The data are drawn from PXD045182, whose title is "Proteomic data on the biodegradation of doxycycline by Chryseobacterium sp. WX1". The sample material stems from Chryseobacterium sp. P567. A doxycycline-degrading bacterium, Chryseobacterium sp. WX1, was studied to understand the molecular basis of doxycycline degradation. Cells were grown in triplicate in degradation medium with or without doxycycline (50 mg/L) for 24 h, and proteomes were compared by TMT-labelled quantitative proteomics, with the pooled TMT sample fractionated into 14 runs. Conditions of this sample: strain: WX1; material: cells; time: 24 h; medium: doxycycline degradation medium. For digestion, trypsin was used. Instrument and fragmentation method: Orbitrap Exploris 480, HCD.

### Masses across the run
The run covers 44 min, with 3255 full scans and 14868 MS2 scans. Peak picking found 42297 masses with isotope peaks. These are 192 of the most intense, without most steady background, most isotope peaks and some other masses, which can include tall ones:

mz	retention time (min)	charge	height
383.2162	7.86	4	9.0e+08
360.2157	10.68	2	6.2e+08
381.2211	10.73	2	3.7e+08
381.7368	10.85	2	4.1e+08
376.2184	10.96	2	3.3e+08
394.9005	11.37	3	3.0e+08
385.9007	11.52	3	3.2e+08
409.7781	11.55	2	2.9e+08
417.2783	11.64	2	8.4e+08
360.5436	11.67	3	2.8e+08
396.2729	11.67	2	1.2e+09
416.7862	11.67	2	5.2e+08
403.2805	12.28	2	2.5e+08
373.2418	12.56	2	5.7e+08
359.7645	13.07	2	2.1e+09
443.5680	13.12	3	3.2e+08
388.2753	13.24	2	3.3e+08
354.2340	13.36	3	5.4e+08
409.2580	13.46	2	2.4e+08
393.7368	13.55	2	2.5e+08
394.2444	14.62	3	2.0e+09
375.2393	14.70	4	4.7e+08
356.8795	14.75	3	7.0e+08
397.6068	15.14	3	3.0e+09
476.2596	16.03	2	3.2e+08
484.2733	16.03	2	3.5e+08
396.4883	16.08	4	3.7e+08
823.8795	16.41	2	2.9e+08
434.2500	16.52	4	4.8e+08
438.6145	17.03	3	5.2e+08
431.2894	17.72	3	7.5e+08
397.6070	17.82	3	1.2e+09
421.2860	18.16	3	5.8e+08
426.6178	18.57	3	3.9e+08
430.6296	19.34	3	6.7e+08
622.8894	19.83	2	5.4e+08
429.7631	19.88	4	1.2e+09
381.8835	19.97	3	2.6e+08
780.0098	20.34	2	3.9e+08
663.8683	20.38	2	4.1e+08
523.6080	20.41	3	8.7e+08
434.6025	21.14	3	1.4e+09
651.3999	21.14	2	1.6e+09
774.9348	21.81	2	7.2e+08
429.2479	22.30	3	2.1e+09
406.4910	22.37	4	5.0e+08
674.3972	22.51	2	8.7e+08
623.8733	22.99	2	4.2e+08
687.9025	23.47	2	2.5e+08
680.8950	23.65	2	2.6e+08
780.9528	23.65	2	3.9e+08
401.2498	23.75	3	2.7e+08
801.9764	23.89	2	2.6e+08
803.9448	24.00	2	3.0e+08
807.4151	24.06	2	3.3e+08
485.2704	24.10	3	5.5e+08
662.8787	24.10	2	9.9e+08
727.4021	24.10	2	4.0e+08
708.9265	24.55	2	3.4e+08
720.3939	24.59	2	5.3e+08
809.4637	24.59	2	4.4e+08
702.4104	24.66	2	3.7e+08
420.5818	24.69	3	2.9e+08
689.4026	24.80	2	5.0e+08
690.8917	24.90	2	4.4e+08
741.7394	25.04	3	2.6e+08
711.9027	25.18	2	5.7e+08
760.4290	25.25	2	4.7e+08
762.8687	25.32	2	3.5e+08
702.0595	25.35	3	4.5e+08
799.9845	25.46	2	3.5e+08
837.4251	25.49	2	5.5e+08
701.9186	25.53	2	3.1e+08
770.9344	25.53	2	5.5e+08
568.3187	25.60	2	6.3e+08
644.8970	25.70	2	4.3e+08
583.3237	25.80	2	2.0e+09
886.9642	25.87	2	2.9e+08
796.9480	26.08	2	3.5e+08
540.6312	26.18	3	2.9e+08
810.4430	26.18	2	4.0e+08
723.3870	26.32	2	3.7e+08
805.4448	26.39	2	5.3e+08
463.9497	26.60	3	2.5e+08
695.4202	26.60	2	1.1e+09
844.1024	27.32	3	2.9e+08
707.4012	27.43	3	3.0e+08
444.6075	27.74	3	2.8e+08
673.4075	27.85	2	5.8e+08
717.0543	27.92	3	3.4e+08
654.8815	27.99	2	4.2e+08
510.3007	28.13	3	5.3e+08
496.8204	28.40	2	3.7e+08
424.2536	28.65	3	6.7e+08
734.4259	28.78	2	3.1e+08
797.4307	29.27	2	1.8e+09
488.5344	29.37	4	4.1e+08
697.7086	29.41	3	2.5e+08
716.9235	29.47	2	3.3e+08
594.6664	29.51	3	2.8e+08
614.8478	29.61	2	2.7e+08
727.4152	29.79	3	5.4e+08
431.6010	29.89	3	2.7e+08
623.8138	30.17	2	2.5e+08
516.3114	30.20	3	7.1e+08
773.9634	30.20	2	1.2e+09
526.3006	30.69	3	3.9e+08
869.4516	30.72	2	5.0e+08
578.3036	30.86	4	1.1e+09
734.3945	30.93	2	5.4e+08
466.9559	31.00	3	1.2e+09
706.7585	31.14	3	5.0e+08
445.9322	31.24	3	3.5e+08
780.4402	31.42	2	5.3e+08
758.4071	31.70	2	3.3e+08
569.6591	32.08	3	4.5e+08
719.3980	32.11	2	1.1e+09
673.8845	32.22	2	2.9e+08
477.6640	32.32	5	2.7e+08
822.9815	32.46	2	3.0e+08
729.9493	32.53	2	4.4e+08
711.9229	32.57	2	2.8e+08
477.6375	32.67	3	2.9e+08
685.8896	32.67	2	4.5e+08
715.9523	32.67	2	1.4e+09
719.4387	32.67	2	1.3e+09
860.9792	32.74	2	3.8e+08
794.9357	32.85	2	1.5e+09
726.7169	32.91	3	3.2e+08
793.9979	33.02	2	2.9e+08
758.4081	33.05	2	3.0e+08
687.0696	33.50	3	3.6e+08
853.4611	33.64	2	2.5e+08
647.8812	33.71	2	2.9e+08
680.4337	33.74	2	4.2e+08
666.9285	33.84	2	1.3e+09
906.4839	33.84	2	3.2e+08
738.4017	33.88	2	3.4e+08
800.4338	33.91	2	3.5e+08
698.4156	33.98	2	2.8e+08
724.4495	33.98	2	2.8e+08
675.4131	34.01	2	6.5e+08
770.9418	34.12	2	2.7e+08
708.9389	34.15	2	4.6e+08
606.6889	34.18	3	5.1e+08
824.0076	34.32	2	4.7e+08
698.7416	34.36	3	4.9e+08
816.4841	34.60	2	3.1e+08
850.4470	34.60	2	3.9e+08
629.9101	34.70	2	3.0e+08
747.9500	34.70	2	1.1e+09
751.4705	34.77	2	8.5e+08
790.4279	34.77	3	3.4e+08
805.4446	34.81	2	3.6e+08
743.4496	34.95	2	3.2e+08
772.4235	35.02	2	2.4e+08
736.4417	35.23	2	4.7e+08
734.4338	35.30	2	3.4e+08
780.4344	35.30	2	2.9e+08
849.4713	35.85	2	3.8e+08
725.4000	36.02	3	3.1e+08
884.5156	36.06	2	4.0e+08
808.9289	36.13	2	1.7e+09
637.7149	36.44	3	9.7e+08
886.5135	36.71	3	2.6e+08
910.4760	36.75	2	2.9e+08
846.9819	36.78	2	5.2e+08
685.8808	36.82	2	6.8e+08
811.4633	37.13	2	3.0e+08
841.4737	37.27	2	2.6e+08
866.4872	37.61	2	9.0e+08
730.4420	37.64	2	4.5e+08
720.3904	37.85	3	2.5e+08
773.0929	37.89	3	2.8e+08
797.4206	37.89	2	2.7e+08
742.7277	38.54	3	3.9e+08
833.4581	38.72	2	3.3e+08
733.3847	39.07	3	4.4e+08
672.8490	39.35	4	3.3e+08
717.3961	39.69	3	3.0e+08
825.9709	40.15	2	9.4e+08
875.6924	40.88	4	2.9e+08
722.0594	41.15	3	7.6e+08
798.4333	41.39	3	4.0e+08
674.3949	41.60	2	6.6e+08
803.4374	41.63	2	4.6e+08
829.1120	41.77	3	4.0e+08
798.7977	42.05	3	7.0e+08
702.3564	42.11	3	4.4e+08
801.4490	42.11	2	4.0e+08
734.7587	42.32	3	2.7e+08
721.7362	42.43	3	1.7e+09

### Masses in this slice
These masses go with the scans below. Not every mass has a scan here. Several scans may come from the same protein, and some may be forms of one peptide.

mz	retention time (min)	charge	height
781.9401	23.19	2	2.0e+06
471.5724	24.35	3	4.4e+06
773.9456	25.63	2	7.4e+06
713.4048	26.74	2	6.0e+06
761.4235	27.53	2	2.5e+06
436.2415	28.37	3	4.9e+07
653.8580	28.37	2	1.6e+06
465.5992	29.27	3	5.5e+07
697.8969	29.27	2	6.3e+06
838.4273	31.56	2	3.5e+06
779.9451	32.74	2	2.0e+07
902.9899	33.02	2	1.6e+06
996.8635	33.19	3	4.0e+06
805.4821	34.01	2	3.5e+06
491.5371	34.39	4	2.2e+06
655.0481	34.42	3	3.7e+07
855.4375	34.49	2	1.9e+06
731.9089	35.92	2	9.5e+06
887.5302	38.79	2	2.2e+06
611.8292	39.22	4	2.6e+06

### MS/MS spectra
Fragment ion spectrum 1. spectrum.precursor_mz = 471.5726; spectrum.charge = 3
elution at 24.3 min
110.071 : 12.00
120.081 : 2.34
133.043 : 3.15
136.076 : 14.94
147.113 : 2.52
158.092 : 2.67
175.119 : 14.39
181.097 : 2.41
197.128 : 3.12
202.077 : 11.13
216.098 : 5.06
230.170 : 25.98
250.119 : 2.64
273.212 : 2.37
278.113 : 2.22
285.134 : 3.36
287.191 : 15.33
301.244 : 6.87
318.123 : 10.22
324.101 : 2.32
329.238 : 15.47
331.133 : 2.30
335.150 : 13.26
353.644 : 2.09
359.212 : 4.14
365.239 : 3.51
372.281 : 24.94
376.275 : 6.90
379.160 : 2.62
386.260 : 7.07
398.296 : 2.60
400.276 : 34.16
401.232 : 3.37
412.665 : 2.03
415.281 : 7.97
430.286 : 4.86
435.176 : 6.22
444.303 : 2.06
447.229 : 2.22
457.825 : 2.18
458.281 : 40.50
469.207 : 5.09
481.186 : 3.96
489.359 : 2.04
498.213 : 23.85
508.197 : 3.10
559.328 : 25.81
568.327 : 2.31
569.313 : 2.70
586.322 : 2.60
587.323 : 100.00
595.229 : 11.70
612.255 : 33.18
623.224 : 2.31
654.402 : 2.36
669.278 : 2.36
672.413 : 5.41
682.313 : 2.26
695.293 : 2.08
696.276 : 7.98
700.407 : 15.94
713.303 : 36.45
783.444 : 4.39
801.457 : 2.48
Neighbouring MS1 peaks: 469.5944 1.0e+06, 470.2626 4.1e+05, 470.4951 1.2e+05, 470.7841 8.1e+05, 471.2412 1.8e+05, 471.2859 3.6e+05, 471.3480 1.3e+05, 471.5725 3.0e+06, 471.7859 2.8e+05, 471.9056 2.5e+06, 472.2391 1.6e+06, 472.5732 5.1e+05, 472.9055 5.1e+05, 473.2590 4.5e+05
Labelled peaks: [(175.119, "y1 +R"), (335.150, "y2 +C(+57.02)"), (498.213, "y3 +Y"), (612.255, "y4 +N"), (713.303, "y5 +T"), (329.238, "b1 +(+229.16)-V"), (458.281, "b2 +E"), (587.323, "b3 +E"), (700.407, "b4 +I"), (801.457, "b5 +T"), (158.092, "y1-NH3"), (318.123, "y2-NH3"), (481.186, "y3-NH3"), (595.229, "y4-NH3"), (695.293, "y5-H2O"), (696.276, "y5-NH3"), (569.313, "b3-H2O"), (783.444, "b5-H2O"), (301.244, "a1"), (430.286, "a2"), (559.328, "a3"), (672.413, "a4"), (216.098, "internal-TN"), (250.119, "internal-NY-CO"), (278.113, "internal-NY"), (324.101, "internal-YC(+57.02)"), (379.160, "internal-TNY"), (133.043, "C(cam) immonium"), (136.076, "Y immonium"), (230.170, "whole tag")]
Hits:
  (+229.16)-VEEITNYC(+57.02)R (secure, 99%)
Protein: Nicotinate phosphoribosyltransferase (pncB, A0A411DNK0, Chryseobacterium indologenes)

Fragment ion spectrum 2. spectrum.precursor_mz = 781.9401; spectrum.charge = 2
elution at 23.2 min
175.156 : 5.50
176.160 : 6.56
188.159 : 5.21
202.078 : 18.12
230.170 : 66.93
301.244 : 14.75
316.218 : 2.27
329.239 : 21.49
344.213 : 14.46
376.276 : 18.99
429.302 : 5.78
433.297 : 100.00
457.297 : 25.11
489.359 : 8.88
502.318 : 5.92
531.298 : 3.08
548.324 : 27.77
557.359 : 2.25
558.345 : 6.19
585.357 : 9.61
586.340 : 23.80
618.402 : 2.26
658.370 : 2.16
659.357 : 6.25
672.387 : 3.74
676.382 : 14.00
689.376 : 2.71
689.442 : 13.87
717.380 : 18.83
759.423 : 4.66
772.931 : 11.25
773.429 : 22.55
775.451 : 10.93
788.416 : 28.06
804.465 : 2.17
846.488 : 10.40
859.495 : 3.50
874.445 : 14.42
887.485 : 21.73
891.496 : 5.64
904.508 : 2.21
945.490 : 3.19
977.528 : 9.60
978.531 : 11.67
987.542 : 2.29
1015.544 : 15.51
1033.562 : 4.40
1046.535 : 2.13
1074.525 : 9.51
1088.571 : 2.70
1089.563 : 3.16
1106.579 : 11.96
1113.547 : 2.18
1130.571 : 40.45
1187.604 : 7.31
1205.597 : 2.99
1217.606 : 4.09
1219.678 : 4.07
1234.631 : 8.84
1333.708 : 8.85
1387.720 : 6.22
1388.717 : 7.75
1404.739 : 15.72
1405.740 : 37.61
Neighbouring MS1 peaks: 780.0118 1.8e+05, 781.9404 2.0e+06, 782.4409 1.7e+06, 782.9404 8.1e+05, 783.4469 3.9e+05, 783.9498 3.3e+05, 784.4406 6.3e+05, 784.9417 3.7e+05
Labelled peaks: [(376.276, "y1 +K(+229.16)"), (489.359, "y2 +L"), (618.402, "y3 +E"), (689.442, "y4 +A"), (804.465, "y5 +D"), (891.496, "y6 +S"), (978.531, "y7 +S"), (1106.579, "y8 +Q"), (1219.678, "y9 +L"), (344.213, "b1 +(+229.16)-N"), (457.297, "b2 +L"), (585.357, "b3 +Q"), (672.387, "b4 +S"), (759.423, "b5 +S"), (874.445, "b6 +D"), (945.490, "b7 +A"), (1074.525, "b8 +E"), (1187.604, "b9 +L"), (1088.571, "y8-H2O"), (1089.563, "y8-NH3"), (316.218, "a1"), (429.302, "a2"), (557.359, "a3"), (1046.535, "a8"), (772.931, "p-H2O 2+"), (773.429, "p-NH3 2+"), (230.170, "whole tag")]
Hits:
  (+229.16)-NLQSSDAELK(+229.16) (secure, 99%)
Protein: a variant or close relative of Efflux RND transporter periplasmic adaptor subunit (EU348_12645, A0A411DNW3, Chryseobacterium indologenes)

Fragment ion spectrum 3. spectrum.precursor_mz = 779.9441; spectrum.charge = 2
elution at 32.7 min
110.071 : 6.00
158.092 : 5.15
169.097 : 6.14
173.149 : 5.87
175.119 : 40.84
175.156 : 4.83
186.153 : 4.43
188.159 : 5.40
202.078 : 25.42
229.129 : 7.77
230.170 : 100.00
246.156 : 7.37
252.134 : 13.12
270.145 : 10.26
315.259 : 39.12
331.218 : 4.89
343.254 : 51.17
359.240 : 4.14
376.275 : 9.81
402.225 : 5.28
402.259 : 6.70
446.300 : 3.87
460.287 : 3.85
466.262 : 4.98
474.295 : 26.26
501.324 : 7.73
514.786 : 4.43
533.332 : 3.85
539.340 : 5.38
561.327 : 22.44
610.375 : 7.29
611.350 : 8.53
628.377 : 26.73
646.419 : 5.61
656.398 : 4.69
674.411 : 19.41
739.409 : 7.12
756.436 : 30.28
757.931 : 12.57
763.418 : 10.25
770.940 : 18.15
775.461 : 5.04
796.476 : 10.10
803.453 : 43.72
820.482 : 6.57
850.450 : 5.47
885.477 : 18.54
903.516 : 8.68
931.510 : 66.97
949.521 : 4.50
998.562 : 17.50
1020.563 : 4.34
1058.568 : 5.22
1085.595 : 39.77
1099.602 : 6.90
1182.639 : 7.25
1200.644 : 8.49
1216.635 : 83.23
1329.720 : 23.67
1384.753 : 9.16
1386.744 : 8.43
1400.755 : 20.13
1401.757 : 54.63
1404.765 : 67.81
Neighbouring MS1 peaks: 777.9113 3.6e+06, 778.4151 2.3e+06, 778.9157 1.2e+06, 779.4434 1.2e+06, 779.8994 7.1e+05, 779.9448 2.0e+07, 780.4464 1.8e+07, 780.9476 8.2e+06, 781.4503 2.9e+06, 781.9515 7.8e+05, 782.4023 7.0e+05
Labelled peaks: [(175.119, "y1 +R"), (246.156, "y2 +A"), (359.240, "y3 +I"), (460.287, "y4 +T"), (628.377, "y6 +PA"), (756.436, "y7 +Q"), (885.477, "y8 +E"), (998.562, "y9 +L"), (1085.595, "y10 +S"), (1216.635, "y11 +M"), (343.254, "b1 +(+229.16)-I"), (474.295, "b2 +M"), (561.327, "b3 +S"), (674.411, "b4 +L"), (803.453, "b5 +E"), (931.510, "b6 +Q"), (1099.602, "b8 +PA"), (1200.644, "b9 +T"), (158.092, "y1-NH3"), (229.129, "y2-NH3"), (611.350, "y6-NH3"), (739.409, "y7-NH3"), (656.398, "b4-H2O"), (1182.639, "b9-H2O"), (315.259, "a1"), (446.300, "a2"), (533.332, "a3"), (646.419, "a4"), (775.461, "a5"), (903.516, "a6"), (770.940, "p-H2O 2+"), (169.097, "internal-PA"), (252.134, "internal-PAT-H2O"), (270.145, "internal-PAT"), (230.170, "whole tag")]
Hits:
  (+229.16)-IMSLEQPATIAR (secure, 99%)
Protein: a variant or close relative of Insulinase family protein (EU348_15440, A0A411DQ42, Chryseobacterium indologenes)

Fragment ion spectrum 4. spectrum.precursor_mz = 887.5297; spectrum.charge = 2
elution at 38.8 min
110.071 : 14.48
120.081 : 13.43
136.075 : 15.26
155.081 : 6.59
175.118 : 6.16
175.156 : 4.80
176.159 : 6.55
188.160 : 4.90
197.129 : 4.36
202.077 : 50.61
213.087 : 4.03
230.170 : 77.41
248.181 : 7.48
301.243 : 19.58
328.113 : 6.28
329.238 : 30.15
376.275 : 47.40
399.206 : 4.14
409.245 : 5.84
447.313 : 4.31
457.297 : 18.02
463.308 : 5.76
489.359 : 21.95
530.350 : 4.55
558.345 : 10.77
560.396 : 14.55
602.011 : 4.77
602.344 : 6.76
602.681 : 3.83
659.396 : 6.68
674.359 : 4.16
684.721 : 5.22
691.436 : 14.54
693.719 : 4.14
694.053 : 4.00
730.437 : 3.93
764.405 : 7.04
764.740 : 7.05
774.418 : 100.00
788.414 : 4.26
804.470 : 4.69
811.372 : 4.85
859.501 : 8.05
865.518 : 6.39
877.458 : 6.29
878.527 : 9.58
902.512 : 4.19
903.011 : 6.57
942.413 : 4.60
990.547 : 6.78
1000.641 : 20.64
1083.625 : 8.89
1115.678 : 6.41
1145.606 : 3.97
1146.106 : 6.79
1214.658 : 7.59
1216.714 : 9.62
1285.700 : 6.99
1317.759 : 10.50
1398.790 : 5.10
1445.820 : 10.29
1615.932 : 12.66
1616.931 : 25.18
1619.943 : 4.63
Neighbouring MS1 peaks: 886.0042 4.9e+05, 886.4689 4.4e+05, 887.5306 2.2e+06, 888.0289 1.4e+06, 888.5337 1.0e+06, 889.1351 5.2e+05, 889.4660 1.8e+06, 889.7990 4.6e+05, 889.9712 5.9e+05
Labelled peaks: [(376.275, "y1 +K(+229.16)"), (489.359, "y2 +L"), (560.396, "y3 +A"), (691.436, "y4 +M"), (1000.641, "y7 +IPV"), (1115.678, "y8 +D"), (1216.714, "y9 +T"), (1317.759, "y10 +T"), (1445.820, "y11 +Q"), (329.238, "b1 +(+229.16)-V"), (457.297, "b2 +Q"), (558.345, "b3 +T"), (659.396, "b4 +T"), (774.418, "b5 +D"), (1083.625, "b8 +IPV"), (1214.658, "b9 +M"), (1285.700, "b10 +A"), (1398.790, "b11 +L"), (301.243, "a1"), (530.350, "a3"), (878.527, "p-H2O 2+"), (197.129, "internal-PV"), (399.206, "internal-PVMA"), (230.170, "whole tag")]
Hits:
  (+229.16)-VQTTDIPVMALK(+229.16) (secure, 99%)
Protein: Iron-regulated ABC transporter permease protein SufD (SAMN05421785_107131, A0A1N7PRB8, Chryseobacterium gambrini)

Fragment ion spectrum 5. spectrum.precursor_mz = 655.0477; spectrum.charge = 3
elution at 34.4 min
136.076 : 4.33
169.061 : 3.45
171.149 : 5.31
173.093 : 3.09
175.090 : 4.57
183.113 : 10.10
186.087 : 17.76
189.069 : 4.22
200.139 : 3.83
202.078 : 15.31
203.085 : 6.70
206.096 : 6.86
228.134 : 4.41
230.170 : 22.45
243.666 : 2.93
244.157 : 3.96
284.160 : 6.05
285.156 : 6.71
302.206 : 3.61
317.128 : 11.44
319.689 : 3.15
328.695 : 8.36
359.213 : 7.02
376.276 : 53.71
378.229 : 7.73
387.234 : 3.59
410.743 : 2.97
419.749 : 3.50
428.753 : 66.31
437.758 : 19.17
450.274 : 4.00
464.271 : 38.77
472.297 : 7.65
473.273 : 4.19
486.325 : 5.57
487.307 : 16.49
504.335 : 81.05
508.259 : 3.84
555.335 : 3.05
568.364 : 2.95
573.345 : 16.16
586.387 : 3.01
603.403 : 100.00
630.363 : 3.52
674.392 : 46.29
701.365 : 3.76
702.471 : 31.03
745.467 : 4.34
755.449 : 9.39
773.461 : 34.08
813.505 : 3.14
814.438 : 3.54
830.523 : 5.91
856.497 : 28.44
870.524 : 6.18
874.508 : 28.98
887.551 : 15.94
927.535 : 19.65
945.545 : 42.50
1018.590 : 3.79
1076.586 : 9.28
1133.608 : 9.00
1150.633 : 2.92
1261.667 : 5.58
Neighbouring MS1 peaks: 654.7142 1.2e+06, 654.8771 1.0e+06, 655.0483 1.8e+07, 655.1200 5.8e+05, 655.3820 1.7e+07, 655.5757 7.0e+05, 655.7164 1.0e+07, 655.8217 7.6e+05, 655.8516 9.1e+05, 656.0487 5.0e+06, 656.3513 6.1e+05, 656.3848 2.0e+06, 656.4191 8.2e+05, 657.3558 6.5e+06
Labelled peaks: [(376.276, "y1 +K(+229.16)"), (504.335, "y2 +Q"), (603.403, "y3 +V"), (302.206, "y3 2+"), (702.471, "y4 +V"), (830.523, "y5 +Q"), (887.551, "y6 +G"), (1018.590, "y7 +M"), (464.271, "y11 3+"), (359.213, "b1 +(+229.16)-E"), (472.297, "b2 +L"), (573.345, "b3 +T"), (674.392, "b4 +T"), (773.461, "b5 +V"), (874.508, "b6 +T"), (945.545, "b7 +A"), (1076.586, "b8 +M"), (1133.608, "b9 +G"), (1261.667, "b10 +Q"), (486.325, "y2-H2O"), (487.307, "y2-NH3"), (244.157, "y2-NH3 2+"), (813.505, "y5-NH3"), (870.524, "y6-NH3"), (555.335, "b3-H2O"), (755.449, "b5-H2O"), (856.497, "b6-H2O"), (927.535, "b7-H2O"), (745.467, "a5"), (173.093, "internal-TA"), (175.090, "internal-AM-CO"), (186.087, "internal-GQ"), (189.069, "internal-MG"), (200.139, "internal-QV-CO"), (203.085, "internal-AM"), (228.134, "internal-QV"), (285.156, "internal-GQV"), (317.128, "internal-MGQ"), (230.170, "whole tag")]
Hits:
  (+229.16)-ELTTVTAMGQVVQK(+229.16) (secure, 99%)
Protein: Insulinase family protein (EU348_15440, A0A411DQ42, Chryseobacterium indologenes)

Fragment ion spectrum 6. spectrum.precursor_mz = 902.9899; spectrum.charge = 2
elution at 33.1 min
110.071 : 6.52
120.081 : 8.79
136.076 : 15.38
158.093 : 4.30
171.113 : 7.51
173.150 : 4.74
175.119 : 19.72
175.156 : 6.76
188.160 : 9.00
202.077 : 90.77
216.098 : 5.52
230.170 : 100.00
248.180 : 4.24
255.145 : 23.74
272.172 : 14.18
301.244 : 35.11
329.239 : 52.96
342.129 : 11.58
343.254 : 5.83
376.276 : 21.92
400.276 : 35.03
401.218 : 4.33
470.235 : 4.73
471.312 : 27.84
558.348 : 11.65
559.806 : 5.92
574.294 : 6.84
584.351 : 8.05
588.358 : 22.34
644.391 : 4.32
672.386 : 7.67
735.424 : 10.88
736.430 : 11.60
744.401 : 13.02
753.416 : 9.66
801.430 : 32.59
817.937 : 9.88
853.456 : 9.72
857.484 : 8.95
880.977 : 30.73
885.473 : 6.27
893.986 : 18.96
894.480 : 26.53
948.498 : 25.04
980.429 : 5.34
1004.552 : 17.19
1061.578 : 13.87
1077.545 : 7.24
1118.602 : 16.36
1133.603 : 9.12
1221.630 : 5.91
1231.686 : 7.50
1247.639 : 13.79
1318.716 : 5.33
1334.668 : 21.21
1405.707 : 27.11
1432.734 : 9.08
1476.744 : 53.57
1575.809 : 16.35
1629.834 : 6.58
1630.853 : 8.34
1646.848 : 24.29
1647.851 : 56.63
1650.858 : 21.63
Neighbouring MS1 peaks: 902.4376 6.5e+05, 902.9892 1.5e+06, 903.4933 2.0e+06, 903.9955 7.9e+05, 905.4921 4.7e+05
Labelled peaks: [(175.119, "y1 +R"), (272.172, "y2 +P"), (574.294, "y5 +SNT"), (744.401, "y7 +GL"), (857.484, "y8 +L"), (1004.552, "y9 +F"), (1133.603, "y10 +E"), (1247.639, "y11 +N"), (1334.668, "y12 +S"), (1405.707, "y13 +A"), (1476.744, "y14 +A"), (329.239, "b1 +(+229.16)-V"), (400.276, "b2 +A"), (471.312, "b3 +A"), (558.348, "b4 +S"), (672.386, "b5 +N"), (801.430, "b6 +E"), (948.498, "b7 +F"), (1061.578, "b8 +L"), (1118.602, "b9 +G"), (1231.686, "b10 +L"), (1318.716, "b11 +S"), (1630.853, "b14 +NTP"), (158.093, "y1-NH3"), (255.145, "y2-NH3"), (470.235, "y4-NH3"), (301.244, "a1"), (644.391, "a5"), (893.986, "p-H2O 2+"), (894.480, "p-NH3 2+"), (171.113, "internal-LG"), (216.098, "internal-NT"), (120.081, "F immonium"), (230.170, "whole tag")]
Hits:
  (+229.16)-VAASNEFLGLSNTPR (secure, 99%)
Protein: Glucosamine-6-phosphate deaminase (nagB, A0A411DJ41, Chryseobacterium indologenes)

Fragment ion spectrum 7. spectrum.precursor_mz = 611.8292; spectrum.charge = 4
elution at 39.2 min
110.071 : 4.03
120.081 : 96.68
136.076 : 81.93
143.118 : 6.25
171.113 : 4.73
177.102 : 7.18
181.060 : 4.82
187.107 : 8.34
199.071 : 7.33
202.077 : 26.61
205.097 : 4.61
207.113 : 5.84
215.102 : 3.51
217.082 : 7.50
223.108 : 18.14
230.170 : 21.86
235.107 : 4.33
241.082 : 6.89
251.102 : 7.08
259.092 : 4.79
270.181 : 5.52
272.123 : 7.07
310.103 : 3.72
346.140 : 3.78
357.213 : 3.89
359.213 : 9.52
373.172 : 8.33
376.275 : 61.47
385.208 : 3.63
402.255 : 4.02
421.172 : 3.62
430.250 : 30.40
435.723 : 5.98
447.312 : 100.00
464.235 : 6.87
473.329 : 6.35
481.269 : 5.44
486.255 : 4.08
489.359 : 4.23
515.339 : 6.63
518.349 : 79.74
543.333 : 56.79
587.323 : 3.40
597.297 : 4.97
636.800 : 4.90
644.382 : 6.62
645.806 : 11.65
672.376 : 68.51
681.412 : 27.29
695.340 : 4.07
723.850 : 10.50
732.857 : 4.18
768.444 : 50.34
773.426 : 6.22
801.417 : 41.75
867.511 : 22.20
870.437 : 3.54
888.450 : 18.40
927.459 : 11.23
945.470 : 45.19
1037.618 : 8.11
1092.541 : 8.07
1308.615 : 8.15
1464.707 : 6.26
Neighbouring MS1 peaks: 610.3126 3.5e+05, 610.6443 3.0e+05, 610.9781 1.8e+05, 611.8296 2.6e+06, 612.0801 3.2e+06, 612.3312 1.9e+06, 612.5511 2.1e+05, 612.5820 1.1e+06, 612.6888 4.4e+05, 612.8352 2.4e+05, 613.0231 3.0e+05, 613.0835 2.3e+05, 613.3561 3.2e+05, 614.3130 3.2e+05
Labelled peaks: [(376.275, "y1 +K(+229.16)"), (447.312, "y2 +A"), (518.349, "y3 +A"), (681.412, "y4 +Y"), (768.444, "y5 +S"), (867.511, "y6 +V"), (1037.618, "y8 +GI"), (359.213, "b1 +(+229.16)-E"), (430.250, "b2 +A"), (543.333, "b3 +L"), (672.376, "b4 +E"), (801.417, "b5 +E"), (888.450, "b6 +S"), (945.470, "b7 +G"), (1092.541, "b8 +F"), (1308.615, "b10 +TD"), (1464.707, "b12 +VG"), (870.437, "b6-H2O"), (927.459, "b7-H2O"), (402.255, "a2"), (515.339, "a3"), (644.382, "a4"), (773.426, "a5"), (143.118, "internal-GI-CO"), (171.113, "internal-GI"), (177.102, "internal-GF-CO"), (187.107, "internal-VS"), (199.071, "internal-ES-H2O"), (205.097, "internal-GF"), (207.113, "internal-YA-CO"), (215.102, "internal-DV"), (217.082, "internal-ES"), (223.108, "internal-SY-CO"), (235.107, "internal-YA"), (241.082, "internal-EE-H2O"), (251.102, "internal-SY"), (259.092, "internal-EE"), (270.181, "internal-VGI"), (272.123, "internal-DVG"), (357.213, "internal-GIVS"), (373.172, "internal-TDVG"), (385.208, "internal-DVGI"), (421.172, "internal-ESGF"), (120.081, "F immonium"), (136.076, "Y immonium"), (230.170, "whole tag")]
Hits:
  (+229.16)-EALEESGFTDVGIVSYAAK(+229.16) (secure, 99%)
Protein: Delta-aminolevulinic acid dehydratase (hemB, A0A411DJN0, Chryseobacterium indologenes)

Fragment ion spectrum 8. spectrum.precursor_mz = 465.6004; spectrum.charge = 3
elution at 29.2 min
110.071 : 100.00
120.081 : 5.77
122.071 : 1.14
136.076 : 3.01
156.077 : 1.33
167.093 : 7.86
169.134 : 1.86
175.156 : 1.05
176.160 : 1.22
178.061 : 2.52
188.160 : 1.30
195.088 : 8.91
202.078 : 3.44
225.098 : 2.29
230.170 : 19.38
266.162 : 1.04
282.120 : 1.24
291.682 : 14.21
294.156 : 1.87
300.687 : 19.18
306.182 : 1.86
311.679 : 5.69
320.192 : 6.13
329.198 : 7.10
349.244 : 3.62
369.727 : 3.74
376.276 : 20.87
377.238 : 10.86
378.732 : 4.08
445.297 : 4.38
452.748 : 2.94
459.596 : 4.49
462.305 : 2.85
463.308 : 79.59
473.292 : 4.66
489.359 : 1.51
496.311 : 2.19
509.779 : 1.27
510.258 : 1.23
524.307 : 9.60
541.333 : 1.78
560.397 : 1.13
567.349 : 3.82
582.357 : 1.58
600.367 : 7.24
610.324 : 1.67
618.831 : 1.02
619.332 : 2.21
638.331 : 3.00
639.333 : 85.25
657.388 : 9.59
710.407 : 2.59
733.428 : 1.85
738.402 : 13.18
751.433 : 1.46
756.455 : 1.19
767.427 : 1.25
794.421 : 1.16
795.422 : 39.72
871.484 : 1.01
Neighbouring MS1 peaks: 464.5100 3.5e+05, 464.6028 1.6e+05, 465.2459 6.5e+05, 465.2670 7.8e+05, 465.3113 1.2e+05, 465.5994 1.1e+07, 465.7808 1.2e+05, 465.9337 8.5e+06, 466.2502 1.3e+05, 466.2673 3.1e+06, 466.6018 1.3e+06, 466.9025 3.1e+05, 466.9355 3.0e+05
Labelled peaks: [(376.276, "y1 +K(+229.16)"), (463.308, "y2 +S"), (600.367, "y3 +H"), (300.687, "y3 2+"), (657.388, "y4 +G"), (329.198, "y4 2+"), (756.455, "y5 +V"), (378.732, "y5 2+"), (871.484, "y6 +D"), (509.779, "y7 2+ +F"), (377.238, "b1 +(+229.16)-F"), (524.307, "b2 +F"), (639.333, "b3 +D"), (738.402, "b4 +V"), (795.422, "b5 +G"), (510.258, "b7 2+ +HS"), (445.297, "y2-H2O"), (582.357, "y3-H2O"), (291.682, "y3-H2O 2+"), (320.192, "y4-H2O 2+"), (369.727, "y5-H2O 2+"), (349.244, "a1"), (496.311, "a2"), (710.407, "a4"), (767.427, "a5"), (459.596, "p-H2O 3+"), (167.093, "internal-GH-CO"), (195.088, "internal-GH"), (225.098, "internal-HS"), (282.120, "internal-GHS"), (294.156, "internal-VGH"), (110.071, "H immonium"), (120.081, "F immonium"), (230.170, "whole tag")]
Hits:
  (+229.16)-FFDVGHSK(+229.16) (secure, 99%)
Protein: TolC family protein (EU348_02265, A0A411DI96, Chryseobacterium indologenes)

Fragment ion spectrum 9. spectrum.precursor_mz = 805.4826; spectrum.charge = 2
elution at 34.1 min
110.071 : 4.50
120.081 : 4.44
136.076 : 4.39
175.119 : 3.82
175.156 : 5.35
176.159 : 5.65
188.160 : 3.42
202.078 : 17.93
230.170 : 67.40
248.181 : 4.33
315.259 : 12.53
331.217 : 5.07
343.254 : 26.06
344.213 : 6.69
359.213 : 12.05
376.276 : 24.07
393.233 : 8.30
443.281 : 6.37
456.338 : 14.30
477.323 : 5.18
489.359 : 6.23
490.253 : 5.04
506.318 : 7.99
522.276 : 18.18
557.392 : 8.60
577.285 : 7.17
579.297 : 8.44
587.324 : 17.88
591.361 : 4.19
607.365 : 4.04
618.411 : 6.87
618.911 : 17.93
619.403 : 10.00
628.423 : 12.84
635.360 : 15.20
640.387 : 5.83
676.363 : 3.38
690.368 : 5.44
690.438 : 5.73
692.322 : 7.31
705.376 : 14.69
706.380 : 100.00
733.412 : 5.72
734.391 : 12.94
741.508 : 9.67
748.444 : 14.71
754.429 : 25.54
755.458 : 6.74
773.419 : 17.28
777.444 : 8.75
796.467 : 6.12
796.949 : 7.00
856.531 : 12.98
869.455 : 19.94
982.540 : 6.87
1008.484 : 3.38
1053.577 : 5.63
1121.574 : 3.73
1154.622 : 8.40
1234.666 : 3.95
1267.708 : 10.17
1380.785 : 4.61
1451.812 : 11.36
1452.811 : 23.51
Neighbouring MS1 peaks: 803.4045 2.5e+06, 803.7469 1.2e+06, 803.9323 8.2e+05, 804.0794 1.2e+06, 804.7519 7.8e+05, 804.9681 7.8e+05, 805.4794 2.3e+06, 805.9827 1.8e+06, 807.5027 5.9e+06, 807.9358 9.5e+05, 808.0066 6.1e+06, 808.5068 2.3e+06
Labelled peaks: [(376.276, "y1 +K(+229.16)"), (477.323, "y2 +T"), (640.387, "y3 +Y"), (754.429, "y4 +N"), (869.455, "y5 +N(+0.98)"), (982.540, "y6 +L"), (1053.577, "y7 +A"), (1154.622, "y8 +T"), (1267.708, "y9 +I"), (343.254, "b1 +(+229.16)-I"), (456.338, "b2 +I"), (628.423, "b4 +TA"), (741.508, "b5 +L"), (856.531, "b6 +N(+0.98)"), (315.259, "a1"), (136.076, "Y immonium"), (230.170, "whole tag")]
Hits:
  (+229.16)-IITALN(+0.98)NYTK(+229.16) (secure, 99%)
Protein: Insulinase family protein (EU348_11810, A0A411DN86, Chryseobacterium indologenes)

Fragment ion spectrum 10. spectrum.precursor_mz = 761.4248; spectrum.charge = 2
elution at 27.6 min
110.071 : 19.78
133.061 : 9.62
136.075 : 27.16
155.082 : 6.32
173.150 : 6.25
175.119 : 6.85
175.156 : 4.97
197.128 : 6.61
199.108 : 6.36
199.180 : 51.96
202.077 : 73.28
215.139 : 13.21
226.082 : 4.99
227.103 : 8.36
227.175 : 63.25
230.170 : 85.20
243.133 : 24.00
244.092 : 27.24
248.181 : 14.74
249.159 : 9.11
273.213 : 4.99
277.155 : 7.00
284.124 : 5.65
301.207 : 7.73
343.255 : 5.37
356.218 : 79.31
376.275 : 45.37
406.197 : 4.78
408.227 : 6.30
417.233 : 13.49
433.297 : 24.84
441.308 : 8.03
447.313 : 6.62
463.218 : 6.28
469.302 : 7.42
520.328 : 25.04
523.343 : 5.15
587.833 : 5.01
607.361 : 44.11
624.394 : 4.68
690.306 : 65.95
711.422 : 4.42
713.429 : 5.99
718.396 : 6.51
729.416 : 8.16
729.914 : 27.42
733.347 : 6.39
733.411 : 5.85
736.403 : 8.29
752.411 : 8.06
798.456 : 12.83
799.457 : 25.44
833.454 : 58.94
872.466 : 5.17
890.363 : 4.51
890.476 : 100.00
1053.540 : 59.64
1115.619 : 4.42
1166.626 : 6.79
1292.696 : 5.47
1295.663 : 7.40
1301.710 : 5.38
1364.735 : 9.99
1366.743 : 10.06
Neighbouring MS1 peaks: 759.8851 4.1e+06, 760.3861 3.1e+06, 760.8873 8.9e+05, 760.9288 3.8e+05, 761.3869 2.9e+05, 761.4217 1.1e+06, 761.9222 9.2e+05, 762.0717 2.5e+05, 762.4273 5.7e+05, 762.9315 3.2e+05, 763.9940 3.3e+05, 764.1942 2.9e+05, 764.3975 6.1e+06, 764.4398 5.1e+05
Labelled peaks: [(376.275, "y1 +K(+229.16)"), (433.297, "y2 +G"), (520.328, "y3 +S"), (607.361, "y4 +S"), (736.403, "y5 +E"), (833.454, "y6 +P"), (417.233, "y6 2+"), (890.476, "y7 +G"), (1053.540, "y8 +Y"), (1166.626, "y9 +I"), (1295.663, "y10 +E"), (227.175, "b2 +II"), (356.218, "b3 +E"), (469.302, "b4 +I"), (718.396, "y5-H2O"), (408.227, "y6-H2O 2+"), (872.466, "y7-H2O"), (199.180, "a2"), (441.308, "a4"), (752.411, "p-H2O 2+"), (155.082, "internal-GP"), (199.108, "internal-PE-CO"), (215.139, "internal-IE-CO"), (227.103, "internal-PE"), (243.133, "internal-IE"), (249.159, "internal-IY-CO"), (277.155, "internal-IY"), (284.124, "internal-GPE"), (406.197, "internal-EIY"), (463.218, "internal-EIYG"), (136.075, "Y immonium"), (230.170, "whole tag")]
Hits:
  IIEIYGPESSGK(+229.16) (secure, 99%)
Protein: Protein RecA (recA, A0A411DKG0, Chryseobacterium indologenes)

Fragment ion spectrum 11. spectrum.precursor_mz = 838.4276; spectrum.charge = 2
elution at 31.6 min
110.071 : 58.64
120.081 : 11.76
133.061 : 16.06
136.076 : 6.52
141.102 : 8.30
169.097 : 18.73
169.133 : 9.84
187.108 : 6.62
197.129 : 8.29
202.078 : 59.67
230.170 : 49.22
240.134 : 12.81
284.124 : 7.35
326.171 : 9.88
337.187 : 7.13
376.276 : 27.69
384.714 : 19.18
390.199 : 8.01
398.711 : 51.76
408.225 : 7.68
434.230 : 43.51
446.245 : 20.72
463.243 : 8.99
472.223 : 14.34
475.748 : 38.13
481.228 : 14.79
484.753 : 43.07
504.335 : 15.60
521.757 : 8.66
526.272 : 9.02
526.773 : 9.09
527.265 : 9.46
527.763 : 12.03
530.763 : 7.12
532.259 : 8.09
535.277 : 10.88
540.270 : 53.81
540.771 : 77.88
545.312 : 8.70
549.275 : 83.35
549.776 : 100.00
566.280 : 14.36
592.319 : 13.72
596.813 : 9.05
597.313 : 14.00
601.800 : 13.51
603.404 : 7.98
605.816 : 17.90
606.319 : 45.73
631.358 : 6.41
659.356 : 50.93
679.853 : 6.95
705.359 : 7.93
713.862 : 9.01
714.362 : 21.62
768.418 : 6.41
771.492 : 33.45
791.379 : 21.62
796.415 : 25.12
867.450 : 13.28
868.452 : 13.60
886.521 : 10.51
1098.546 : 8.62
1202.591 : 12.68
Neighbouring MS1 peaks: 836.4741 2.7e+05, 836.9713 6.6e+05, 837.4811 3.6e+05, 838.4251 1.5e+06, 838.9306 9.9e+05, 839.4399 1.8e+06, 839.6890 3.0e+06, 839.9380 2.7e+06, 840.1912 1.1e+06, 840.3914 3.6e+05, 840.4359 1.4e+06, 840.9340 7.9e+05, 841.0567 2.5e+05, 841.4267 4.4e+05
Labelled peaks: [(133.061, "y1 +N"), (566.280, "y10 2+"), (446.245, "b2 +(+229.16)-TD"), (545.312, "b3 +V"), (659.356, "b4 +N"), (796.415, "b5 +H"), (867.450, "b6 +A"), (434.230, "b6 2+"), (484.753, "b7 2+ +T"), (549.275, "b8 2+ +E"), (605.816, "b9 2+ +L"), (475.748, "b7-H2O 2+"), (540.270, "b8-H2O 2+"), (596.813, "b9-H2O 2+"), (713.862, "b11-H2O 2+"), (631.358, "a4"), (768.418, "a5"), (169.097, "internal-SV-H2O"), (187.108, "internal-SV"), (110.071, "H immonium"), (120.081, "F immonium"), (230.170, "whole tag"), (549.776, "b8 2+ 13C"), (868.452, "b6 13C")]
Hits:
  (+229.16)-TDVNHATELFSVN (secure, 99%)
Protein: S9 family peptidase (EU348_10170, A0A411DME2, Chryseobacterium indologenes)

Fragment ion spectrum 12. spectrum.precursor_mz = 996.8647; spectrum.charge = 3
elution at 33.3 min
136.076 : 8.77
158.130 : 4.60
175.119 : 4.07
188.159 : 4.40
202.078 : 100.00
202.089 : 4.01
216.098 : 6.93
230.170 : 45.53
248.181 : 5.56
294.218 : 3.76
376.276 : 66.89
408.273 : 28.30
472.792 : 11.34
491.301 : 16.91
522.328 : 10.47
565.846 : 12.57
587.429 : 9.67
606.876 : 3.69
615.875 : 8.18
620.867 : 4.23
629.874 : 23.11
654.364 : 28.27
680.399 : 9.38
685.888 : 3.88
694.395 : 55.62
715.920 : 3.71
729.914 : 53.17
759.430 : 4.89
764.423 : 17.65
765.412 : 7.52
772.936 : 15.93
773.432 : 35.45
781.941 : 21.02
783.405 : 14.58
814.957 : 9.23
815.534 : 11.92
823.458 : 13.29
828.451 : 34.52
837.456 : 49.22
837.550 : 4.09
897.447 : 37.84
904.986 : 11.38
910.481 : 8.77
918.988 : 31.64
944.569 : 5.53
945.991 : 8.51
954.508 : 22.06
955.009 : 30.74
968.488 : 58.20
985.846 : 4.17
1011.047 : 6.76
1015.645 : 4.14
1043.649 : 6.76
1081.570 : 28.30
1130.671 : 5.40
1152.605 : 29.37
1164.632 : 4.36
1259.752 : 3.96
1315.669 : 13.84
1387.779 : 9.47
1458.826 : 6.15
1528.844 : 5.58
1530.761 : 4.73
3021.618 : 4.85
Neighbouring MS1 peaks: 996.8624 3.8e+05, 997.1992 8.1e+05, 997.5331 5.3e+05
Labelled peaks: [(376.276, "y1 +K(+229.16)"), (491.301, "y2 +D"), (654.364, "y3 +Y"), (783.405, "y4 +E"), (897.447, "y5 +N"), (968.488, "y6 +A"), (1081.570, "y7 +I"), (1152.605, "y8 +A"), (1315.669, "y9 +Y"), (1530.761, "y11 +SQ"), (587.429, "b1 +(+229.16)-K(+229.16)"), (294.218, "b1 2+"), (815.534, "b3 +ID"), (408.273, "b3 2+"), (944.569, "b4 +E"), (472.792, "b4 2+"), (1043.649, "b5 +V"), (522.328, "b5 2+"), (1130.671, "b6 +S"), (565.846, "b6 2+"), (629.874, "b7 2+ +Q"), (1387.779, "b8 +E"), (694.395, "b8 2+"), (1458.826, "b9 +A"), (729.914, "b9 2+"), (773.432, "b10 2+ +S"), (837.456, "b11 2+ +Q"), (918.988, "b12 2+ +Y"), (954.508, "b13 2+ +A"), (1011.047, "b14 2+ +I"), (620.867, "b7-H2O 2+"), (685.888, "b8-NH3 2+"), (764.423, "b10-H2O 2+"), (828.451, "b11-H2O 2+"), (910.481, "b12-NH3 2+"), (945.991, "b13-NH3 2+"), (216.098, "internal-SQ"), (136.076, "Y immonium"), (230.170, "whole tag"), (955.009, "b13 2+ 13C")]
Hits:
  (+229.16)-K(+229.16)IDEVSQEASQYAIANEYDK(+229.16) (secure, 99%)
Protein: Insulinase family protein (EU348_11810, A0A411DN86, Chryseobacterium indologenes)

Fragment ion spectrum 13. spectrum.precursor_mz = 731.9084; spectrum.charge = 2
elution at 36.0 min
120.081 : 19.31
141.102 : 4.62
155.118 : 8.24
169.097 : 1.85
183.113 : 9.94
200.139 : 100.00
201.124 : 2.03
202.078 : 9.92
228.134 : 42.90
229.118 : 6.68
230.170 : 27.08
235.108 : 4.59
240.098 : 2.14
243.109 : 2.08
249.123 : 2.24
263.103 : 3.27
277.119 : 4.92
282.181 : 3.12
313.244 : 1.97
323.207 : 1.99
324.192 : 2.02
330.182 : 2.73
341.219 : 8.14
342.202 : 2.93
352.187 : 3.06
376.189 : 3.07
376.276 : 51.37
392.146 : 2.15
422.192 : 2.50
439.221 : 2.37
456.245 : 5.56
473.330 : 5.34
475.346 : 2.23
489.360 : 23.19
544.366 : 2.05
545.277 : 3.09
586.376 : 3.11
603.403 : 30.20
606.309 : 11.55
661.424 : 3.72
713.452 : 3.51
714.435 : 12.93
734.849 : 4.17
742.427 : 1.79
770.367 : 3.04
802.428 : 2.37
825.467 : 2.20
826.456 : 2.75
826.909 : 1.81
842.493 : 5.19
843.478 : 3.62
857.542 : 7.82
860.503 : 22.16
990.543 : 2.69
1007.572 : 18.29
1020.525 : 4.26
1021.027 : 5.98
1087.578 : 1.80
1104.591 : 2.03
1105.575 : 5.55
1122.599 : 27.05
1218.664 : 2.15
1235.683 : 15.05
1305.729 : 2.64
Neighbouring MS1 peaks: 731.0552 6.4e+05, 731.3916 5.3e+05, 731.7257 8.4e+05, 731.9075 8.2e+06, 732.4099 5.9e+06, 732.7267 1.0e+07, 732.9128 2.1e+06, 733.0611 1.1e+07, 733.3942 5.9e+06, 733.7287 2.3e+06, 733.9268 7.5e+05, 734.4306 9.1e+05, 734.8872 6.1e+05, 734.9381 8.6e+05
Labelled peaks: [(376.276, "y1 +K(+229.16)"), (489.360, "y2 +L"), (603.403, "y3 +N"), (860.503, "y5 +EQ"), (1007.572, "y6 +F"), (1122.599, "y7 +D"), (1235.683, "y8 +L"), (228.134, "b2 +NI"), (341.219, "b3 +L"), (456.245, "b4 +D"), (586.376, "y3-NH3"), (713.452, "y4-H2O"), (714.435, "y4-NH3"), (842.493, "y5-H2O"), (843.478, "y5-NH3"), (990.543, "y6-NH3"), (1104.591, "y7-H2O"), (1105.575, "y7-NH3"), (1218.664, "y8-NH3"), (323.207, "b3-H2O"), (324.192, "b3-NH3"), (439.221, "b4-NH3"), (200.139, "a2"), (201.124, "internal-LD-CO"), (229.118, "internal-LD"), (235.108, "internal-DF-CO"), (243.109, "internal-QN"), (249.123, "internal-FE-CO"), (263.103, "internal-DF"), (277.119, "internal-FE"), (342.202, "internal-ILD"), (376.189, "internal-LDF"), (392.146, "internal-DFE"), (120.081, "F immonium"), (230.170, "whole tag")]
Hits:
  NILDFEQNLK(+229.16) (secure, 99%)
Protein: TolC family protein (EU348_02265, A0A411DI96, Chryseobacterium indologenes)

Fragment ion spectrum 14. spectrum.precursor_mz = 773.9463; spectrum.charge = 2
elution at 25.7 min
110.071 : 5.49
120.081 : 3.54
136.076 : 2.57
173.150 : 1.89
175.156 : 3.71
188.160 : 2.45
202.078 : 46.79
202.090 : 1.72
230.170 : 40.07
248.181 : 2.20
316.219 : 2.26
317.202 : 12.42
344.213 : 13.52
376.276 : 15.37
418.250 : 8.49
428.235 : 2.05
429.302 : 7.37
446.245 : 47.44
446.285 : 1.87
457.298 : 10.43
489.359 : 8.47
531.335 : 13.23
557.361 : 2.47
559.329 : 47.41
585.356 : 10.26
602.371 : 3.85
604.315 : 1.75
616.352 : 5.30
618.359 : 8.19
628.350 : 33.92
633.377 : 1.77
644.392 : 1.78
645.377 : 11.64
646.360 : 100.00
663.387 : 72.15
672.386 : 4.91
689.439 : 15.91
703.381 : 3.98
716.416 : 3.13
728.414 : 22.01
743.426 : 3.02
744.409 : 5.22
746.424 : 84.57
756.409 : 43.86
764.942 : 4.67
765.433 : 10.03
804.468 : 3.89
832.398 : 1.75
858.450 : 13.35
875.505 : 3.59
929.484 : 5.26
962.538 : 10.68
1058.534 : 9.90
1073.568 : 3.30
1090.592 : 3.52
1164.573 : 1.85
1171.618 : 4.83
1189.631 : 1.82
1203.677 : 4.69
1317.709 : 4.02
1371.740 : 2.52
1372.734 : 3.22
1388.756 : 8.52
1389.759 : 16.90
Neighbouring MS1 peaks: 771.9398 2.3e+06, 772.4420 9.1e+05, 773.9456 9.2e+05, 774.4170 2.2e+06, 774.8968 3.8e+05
Labelled peaks: [(376.276, "y1 +K(+229.16)"), (489.359, "y2 +L"), (689.439, "y4 +AE"), (804.468, "y5 +D"), (875.505, "y6 +A"), (962.538, "y7 +S"), (1090.592, "y8 +Q"), (1203.677, "y9 +L"), (344.213, "b1 +(+229.16)-N"), (457.298, "b2 +L"), (585.356, "b3 +Q"), (672.386, "b4 +S"), (743.426, "b5 +A"), (858.450, "b6 +D"), (929.484, "b7 +A"), (1058.534, "b8 +E"), (1171.618, "b9 +L"), (1073.568, "y8-NH3"), (316.219, "a1"), (429.302, "a2"), (557.361, "a3"), (644.392, "a4"), (764.942, "p-H2O 2+"), (765.433, "p-NH3 2+"), (230.170, "whole tag")]
Hits:
  (+229.16)-NLQSADAELK(+229.16) (secure, 99%)
Protein: Efflux RND transporter periplasmic adaptor subunit (EU348_12645, A0A411DNW3, Chryseobacterium indologenes)

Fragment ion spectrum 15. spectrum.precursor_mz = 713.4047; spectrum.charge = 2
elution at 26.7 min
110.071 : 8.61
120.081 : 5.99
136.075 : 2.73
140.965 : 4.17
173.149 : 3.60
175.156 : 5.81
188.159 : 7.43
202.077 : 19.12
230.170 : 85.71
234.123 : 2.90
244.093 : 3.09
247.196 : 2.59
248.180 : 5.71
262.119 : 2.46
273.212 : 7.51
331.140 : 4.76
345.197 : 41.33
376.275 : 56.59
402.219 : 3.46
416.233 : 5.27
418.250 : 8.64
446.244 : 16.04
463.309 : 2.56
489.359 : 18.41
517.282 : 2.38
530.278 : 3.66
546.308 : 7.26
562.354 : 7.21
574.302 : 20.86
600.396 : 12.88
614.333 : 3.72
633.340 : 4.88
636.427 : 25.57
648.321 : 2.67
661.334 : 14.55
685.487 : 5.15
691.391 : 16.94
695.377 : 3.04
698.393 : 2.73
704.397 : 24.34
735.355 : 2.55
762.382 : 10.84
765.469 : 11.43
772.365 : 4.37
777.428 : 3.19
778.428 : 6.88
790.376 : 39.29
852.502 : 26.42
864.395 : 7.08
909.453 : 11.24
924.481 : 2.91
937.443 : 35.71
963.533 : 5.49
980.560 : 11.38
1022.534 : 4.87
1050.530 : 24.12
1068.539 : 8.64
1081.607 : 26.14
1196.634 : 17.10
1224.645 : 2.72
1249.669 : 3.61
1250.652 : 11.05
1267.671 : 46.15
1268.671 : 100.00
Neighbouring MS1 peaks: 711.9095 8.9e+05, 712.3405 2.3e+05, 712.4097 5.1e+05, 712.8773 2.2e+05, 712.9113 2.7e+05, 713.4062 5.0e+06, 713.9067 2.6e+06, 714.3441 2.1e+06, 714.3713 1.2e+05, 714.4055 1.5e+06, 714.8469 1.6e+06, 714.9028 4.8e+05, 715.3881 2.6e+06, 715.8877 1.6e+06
Labelled peaks: [(376.275, "y1 +K(+229.16)"), (489.359, "y2 +L"), (636.427, "y3 +F"), (765.469, "y4 +E"), (852.502, "y5 +S"), (980.560, "y6 +Q"), (1081.607, "y7 +T"), (345.197, "b1 +(+229.16)-D"), (446.244, "b2 +T"), (574.302, "b3 +Q"), (661.334, "b4 +S"), (790.376, "b5 +E"), (937.443, "b6 +F"), (1050.530, "b7 +L"), (963.533, "y6-NH3"), (772.365, "b5-H2O"), (418.250, "a2"), (546.308, "a3"), (633.340, "a4"), (762.382, "a5"), (909.453, "a6"), (1022.534, "a7"), (704.397, "p-H2O 2+"), (120.081, "F immonium"), (230.170, "whole tag")]
Hits:
  (+229.16)-DTQSEFLK(+229.16) (secure, 99%)
Protein: Insulinase family protein (EU348_11810, A0A411DN86, Chryseobacterium indologenes)

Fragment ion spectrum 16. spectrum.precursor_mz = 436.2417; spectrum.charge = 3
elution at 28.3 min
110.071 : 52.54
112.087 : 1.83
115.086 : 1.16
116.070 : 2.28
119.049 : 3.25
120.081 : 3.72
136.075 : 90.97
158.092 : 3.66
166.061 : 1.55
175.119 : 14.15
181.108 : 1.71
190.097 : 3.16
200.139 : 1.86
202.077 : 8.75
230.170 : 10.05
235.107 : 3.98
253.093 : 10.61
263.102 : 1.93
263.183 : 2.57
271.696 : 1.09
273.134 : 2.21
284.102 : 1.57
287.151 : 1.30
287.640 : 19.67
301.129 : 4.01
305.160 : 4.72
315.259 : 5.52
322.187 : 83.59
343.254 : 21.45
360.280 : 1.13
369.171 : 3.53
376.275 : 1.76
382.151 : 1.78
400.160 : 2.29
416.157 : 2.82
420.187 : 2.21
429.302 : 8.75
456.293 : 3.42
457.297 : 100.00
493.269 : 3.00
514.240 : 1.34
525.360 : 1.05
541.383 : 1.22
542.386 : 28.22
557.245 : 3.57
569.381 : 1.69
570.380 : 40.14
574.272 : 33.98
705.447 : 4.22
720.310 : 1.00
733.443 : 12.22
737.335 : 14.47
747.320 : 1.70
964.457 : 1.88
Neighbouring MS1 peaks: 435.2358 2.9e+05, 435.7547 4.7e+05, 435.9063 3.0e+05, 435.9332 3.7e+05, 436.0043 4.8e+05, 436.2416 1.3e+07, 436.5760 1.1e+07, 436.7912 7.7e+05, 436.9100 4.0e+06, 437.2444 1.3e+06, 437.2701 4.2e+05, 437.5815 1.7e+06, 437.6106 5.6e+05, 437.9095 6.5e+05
Labelled peaks: [(175.119, "y1 +R"), (322.187, "y2 +F"), (574.272, "y4 +HD"), (287.640, "y4 2+"), (737.335, "y5 +Y"), (369.171, "y5 2+"), (964.457, "y7 +NI"), (343.254, "b1 +(+229.16)-L"), (457.297, "b2 +N"), (570.380, "b3 +I"), (733.443, "b4 +Y"), (493.269, "b6 2+ +HD"), (158.092, "y1-NH3"), (305.160, "y2-NH3"), (420.187, "y3-NH3"), (557.245, "y4-NH3"), (720.310, "y5-NH3"), (315.259, "a1"), (429.302, "a2"), (542.386, "a3"), (705.447, "a4"), (235.107, "internal-DF-CO"), (253.093, "internal-HD"), (263.102, "internal-DF"), (273.134, "internal-YH-CO"), (301.129, "internal-YH"), (400.160, "internal-HDF"), (416.157, "internal-YHD"), (110.071, "H immonium"), (112.087, "R-NH3 immonium"), (120.081, "F immonium"), (136.075, "Y immonium"), (230.170, "whole tag")]
Hits:
  (+229.16)-LNIYHDFR (secure, 99%)
Protein: Insulinase family protein (EU348_11810, A0A411DN86, Chryseobacterium indologenes)

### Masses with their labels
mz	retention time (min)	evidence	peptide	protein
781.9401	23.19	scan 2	(+229.16)-NLQSSDAELK(+229.16)	a variant or close relative of Efflux RND transporter periplasmic adaptor subunit (A0A411DNW3)
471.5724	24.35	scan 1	(+229.16)-VEEITNYC(+57.02)R	pncB
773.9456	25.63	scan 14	(+229.16)-NLQSADAELK(+229.16)	Efflux RND transporter periplasmic adaptor subunit (A0A411DNW3)
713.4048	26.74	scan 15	(+229.16)-DTQSEFLK(+229.16)	Insulinase family protein (A0A411DN86)
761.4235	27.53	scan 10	IIEIYGPESSGK(+229.16)	recA
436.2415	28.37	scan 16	(+229.16)-LNIYHDFR	Insulinase family protein (A0A411DN86)
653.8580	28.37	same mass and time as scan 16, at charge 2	(+229.16)-LNIYHDFR	Insulinase family protein (A0A411DN86)
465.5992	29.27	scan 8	(+229.16)-FFDVGHSK(+229.16)	TolC family protein (A0A411DI96)
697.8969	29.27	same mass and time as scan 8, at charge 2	(+229.16)-FFDVGHSK(+229.16)	TolC family protein (A0A411DI96)
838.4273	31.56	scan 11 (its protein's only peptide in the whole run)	(+229.16)-TDVNHATELFSVN	S9 family peptidase (A0A411DME2) (rests on one peptide)
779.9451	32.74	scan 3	(+229.16)-IMSLEQPATIAR	a variant or close relative of Insulinase family protein (A0A411DQ42)
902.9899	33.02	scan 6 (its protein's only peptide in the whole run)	(+229.16)-VAASNEFLGLSNTPR	nagB (rests on one peptide)
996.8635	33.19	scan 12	(+229.16)-K(+229.16)IDEVSQEASQYAIANEYDK(+229.16)	Insulinase family protein (A0A411DN86)
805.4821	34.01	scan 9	(+229.16)-IITALN(+0.98)NYTK(+229.16)	Insulinase family protein (A0A411DN86)
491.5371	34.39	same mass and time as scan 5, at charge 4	(+229.16)-ELTTVTAMGQVVQK(+229.16)	Insulinase family protein (A0A411DQ42)
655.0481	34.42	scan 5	(+229.16)-ELTTVTAMGQVVQK(+229.16)	Insulinase family protein (A0A411DQ42)
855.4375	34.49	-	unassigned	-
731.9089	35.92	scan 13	NILDFEQNLK(+229.16)	TolC family protein (A0A411DI96)
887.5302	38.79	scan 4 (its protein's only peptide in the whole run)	(+229.16)-VQTTDIPVMALK(+229.16)	Iron-regulated ABC transporter permease protein SufD (A0A1N7PRB8) (rests on one peptide)
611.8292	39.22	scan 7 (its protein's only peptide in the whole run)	(+229.16)-EALEESGFTDVGIVSYAAK(+229.16)	hemB (rests on one peptide)

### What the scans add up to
- Scans 2 and 14: 2 peptides of Efflux RND transporter periplasmic adaptor subunit (EU348_12645, A0A411DNW3, Chryseobacterium indologenes) or of its close relatives.
- Scans 3 and 5: 2 peptides of Insulinase family protein (EU348_15440, A0A411DQ42, Chryseobacterium indologenes) or of its close relatives.
- Scans 8 and 13: 2 peptides of TolC family protein (EU348_02265, A0A411DI96, Chryseobacterium indologenes). These scans cover residues 76-83 and 191-200 of its 413 residues.
- Scans 9, 12, 15 and 16: 4 peptides of Insulinase family protein (EU348_11810, A0A411DN86, Chryseobacterium indologenes). These scans cover residues 123-142, 505-512, 663-672 and 887-894 of its 955 residues.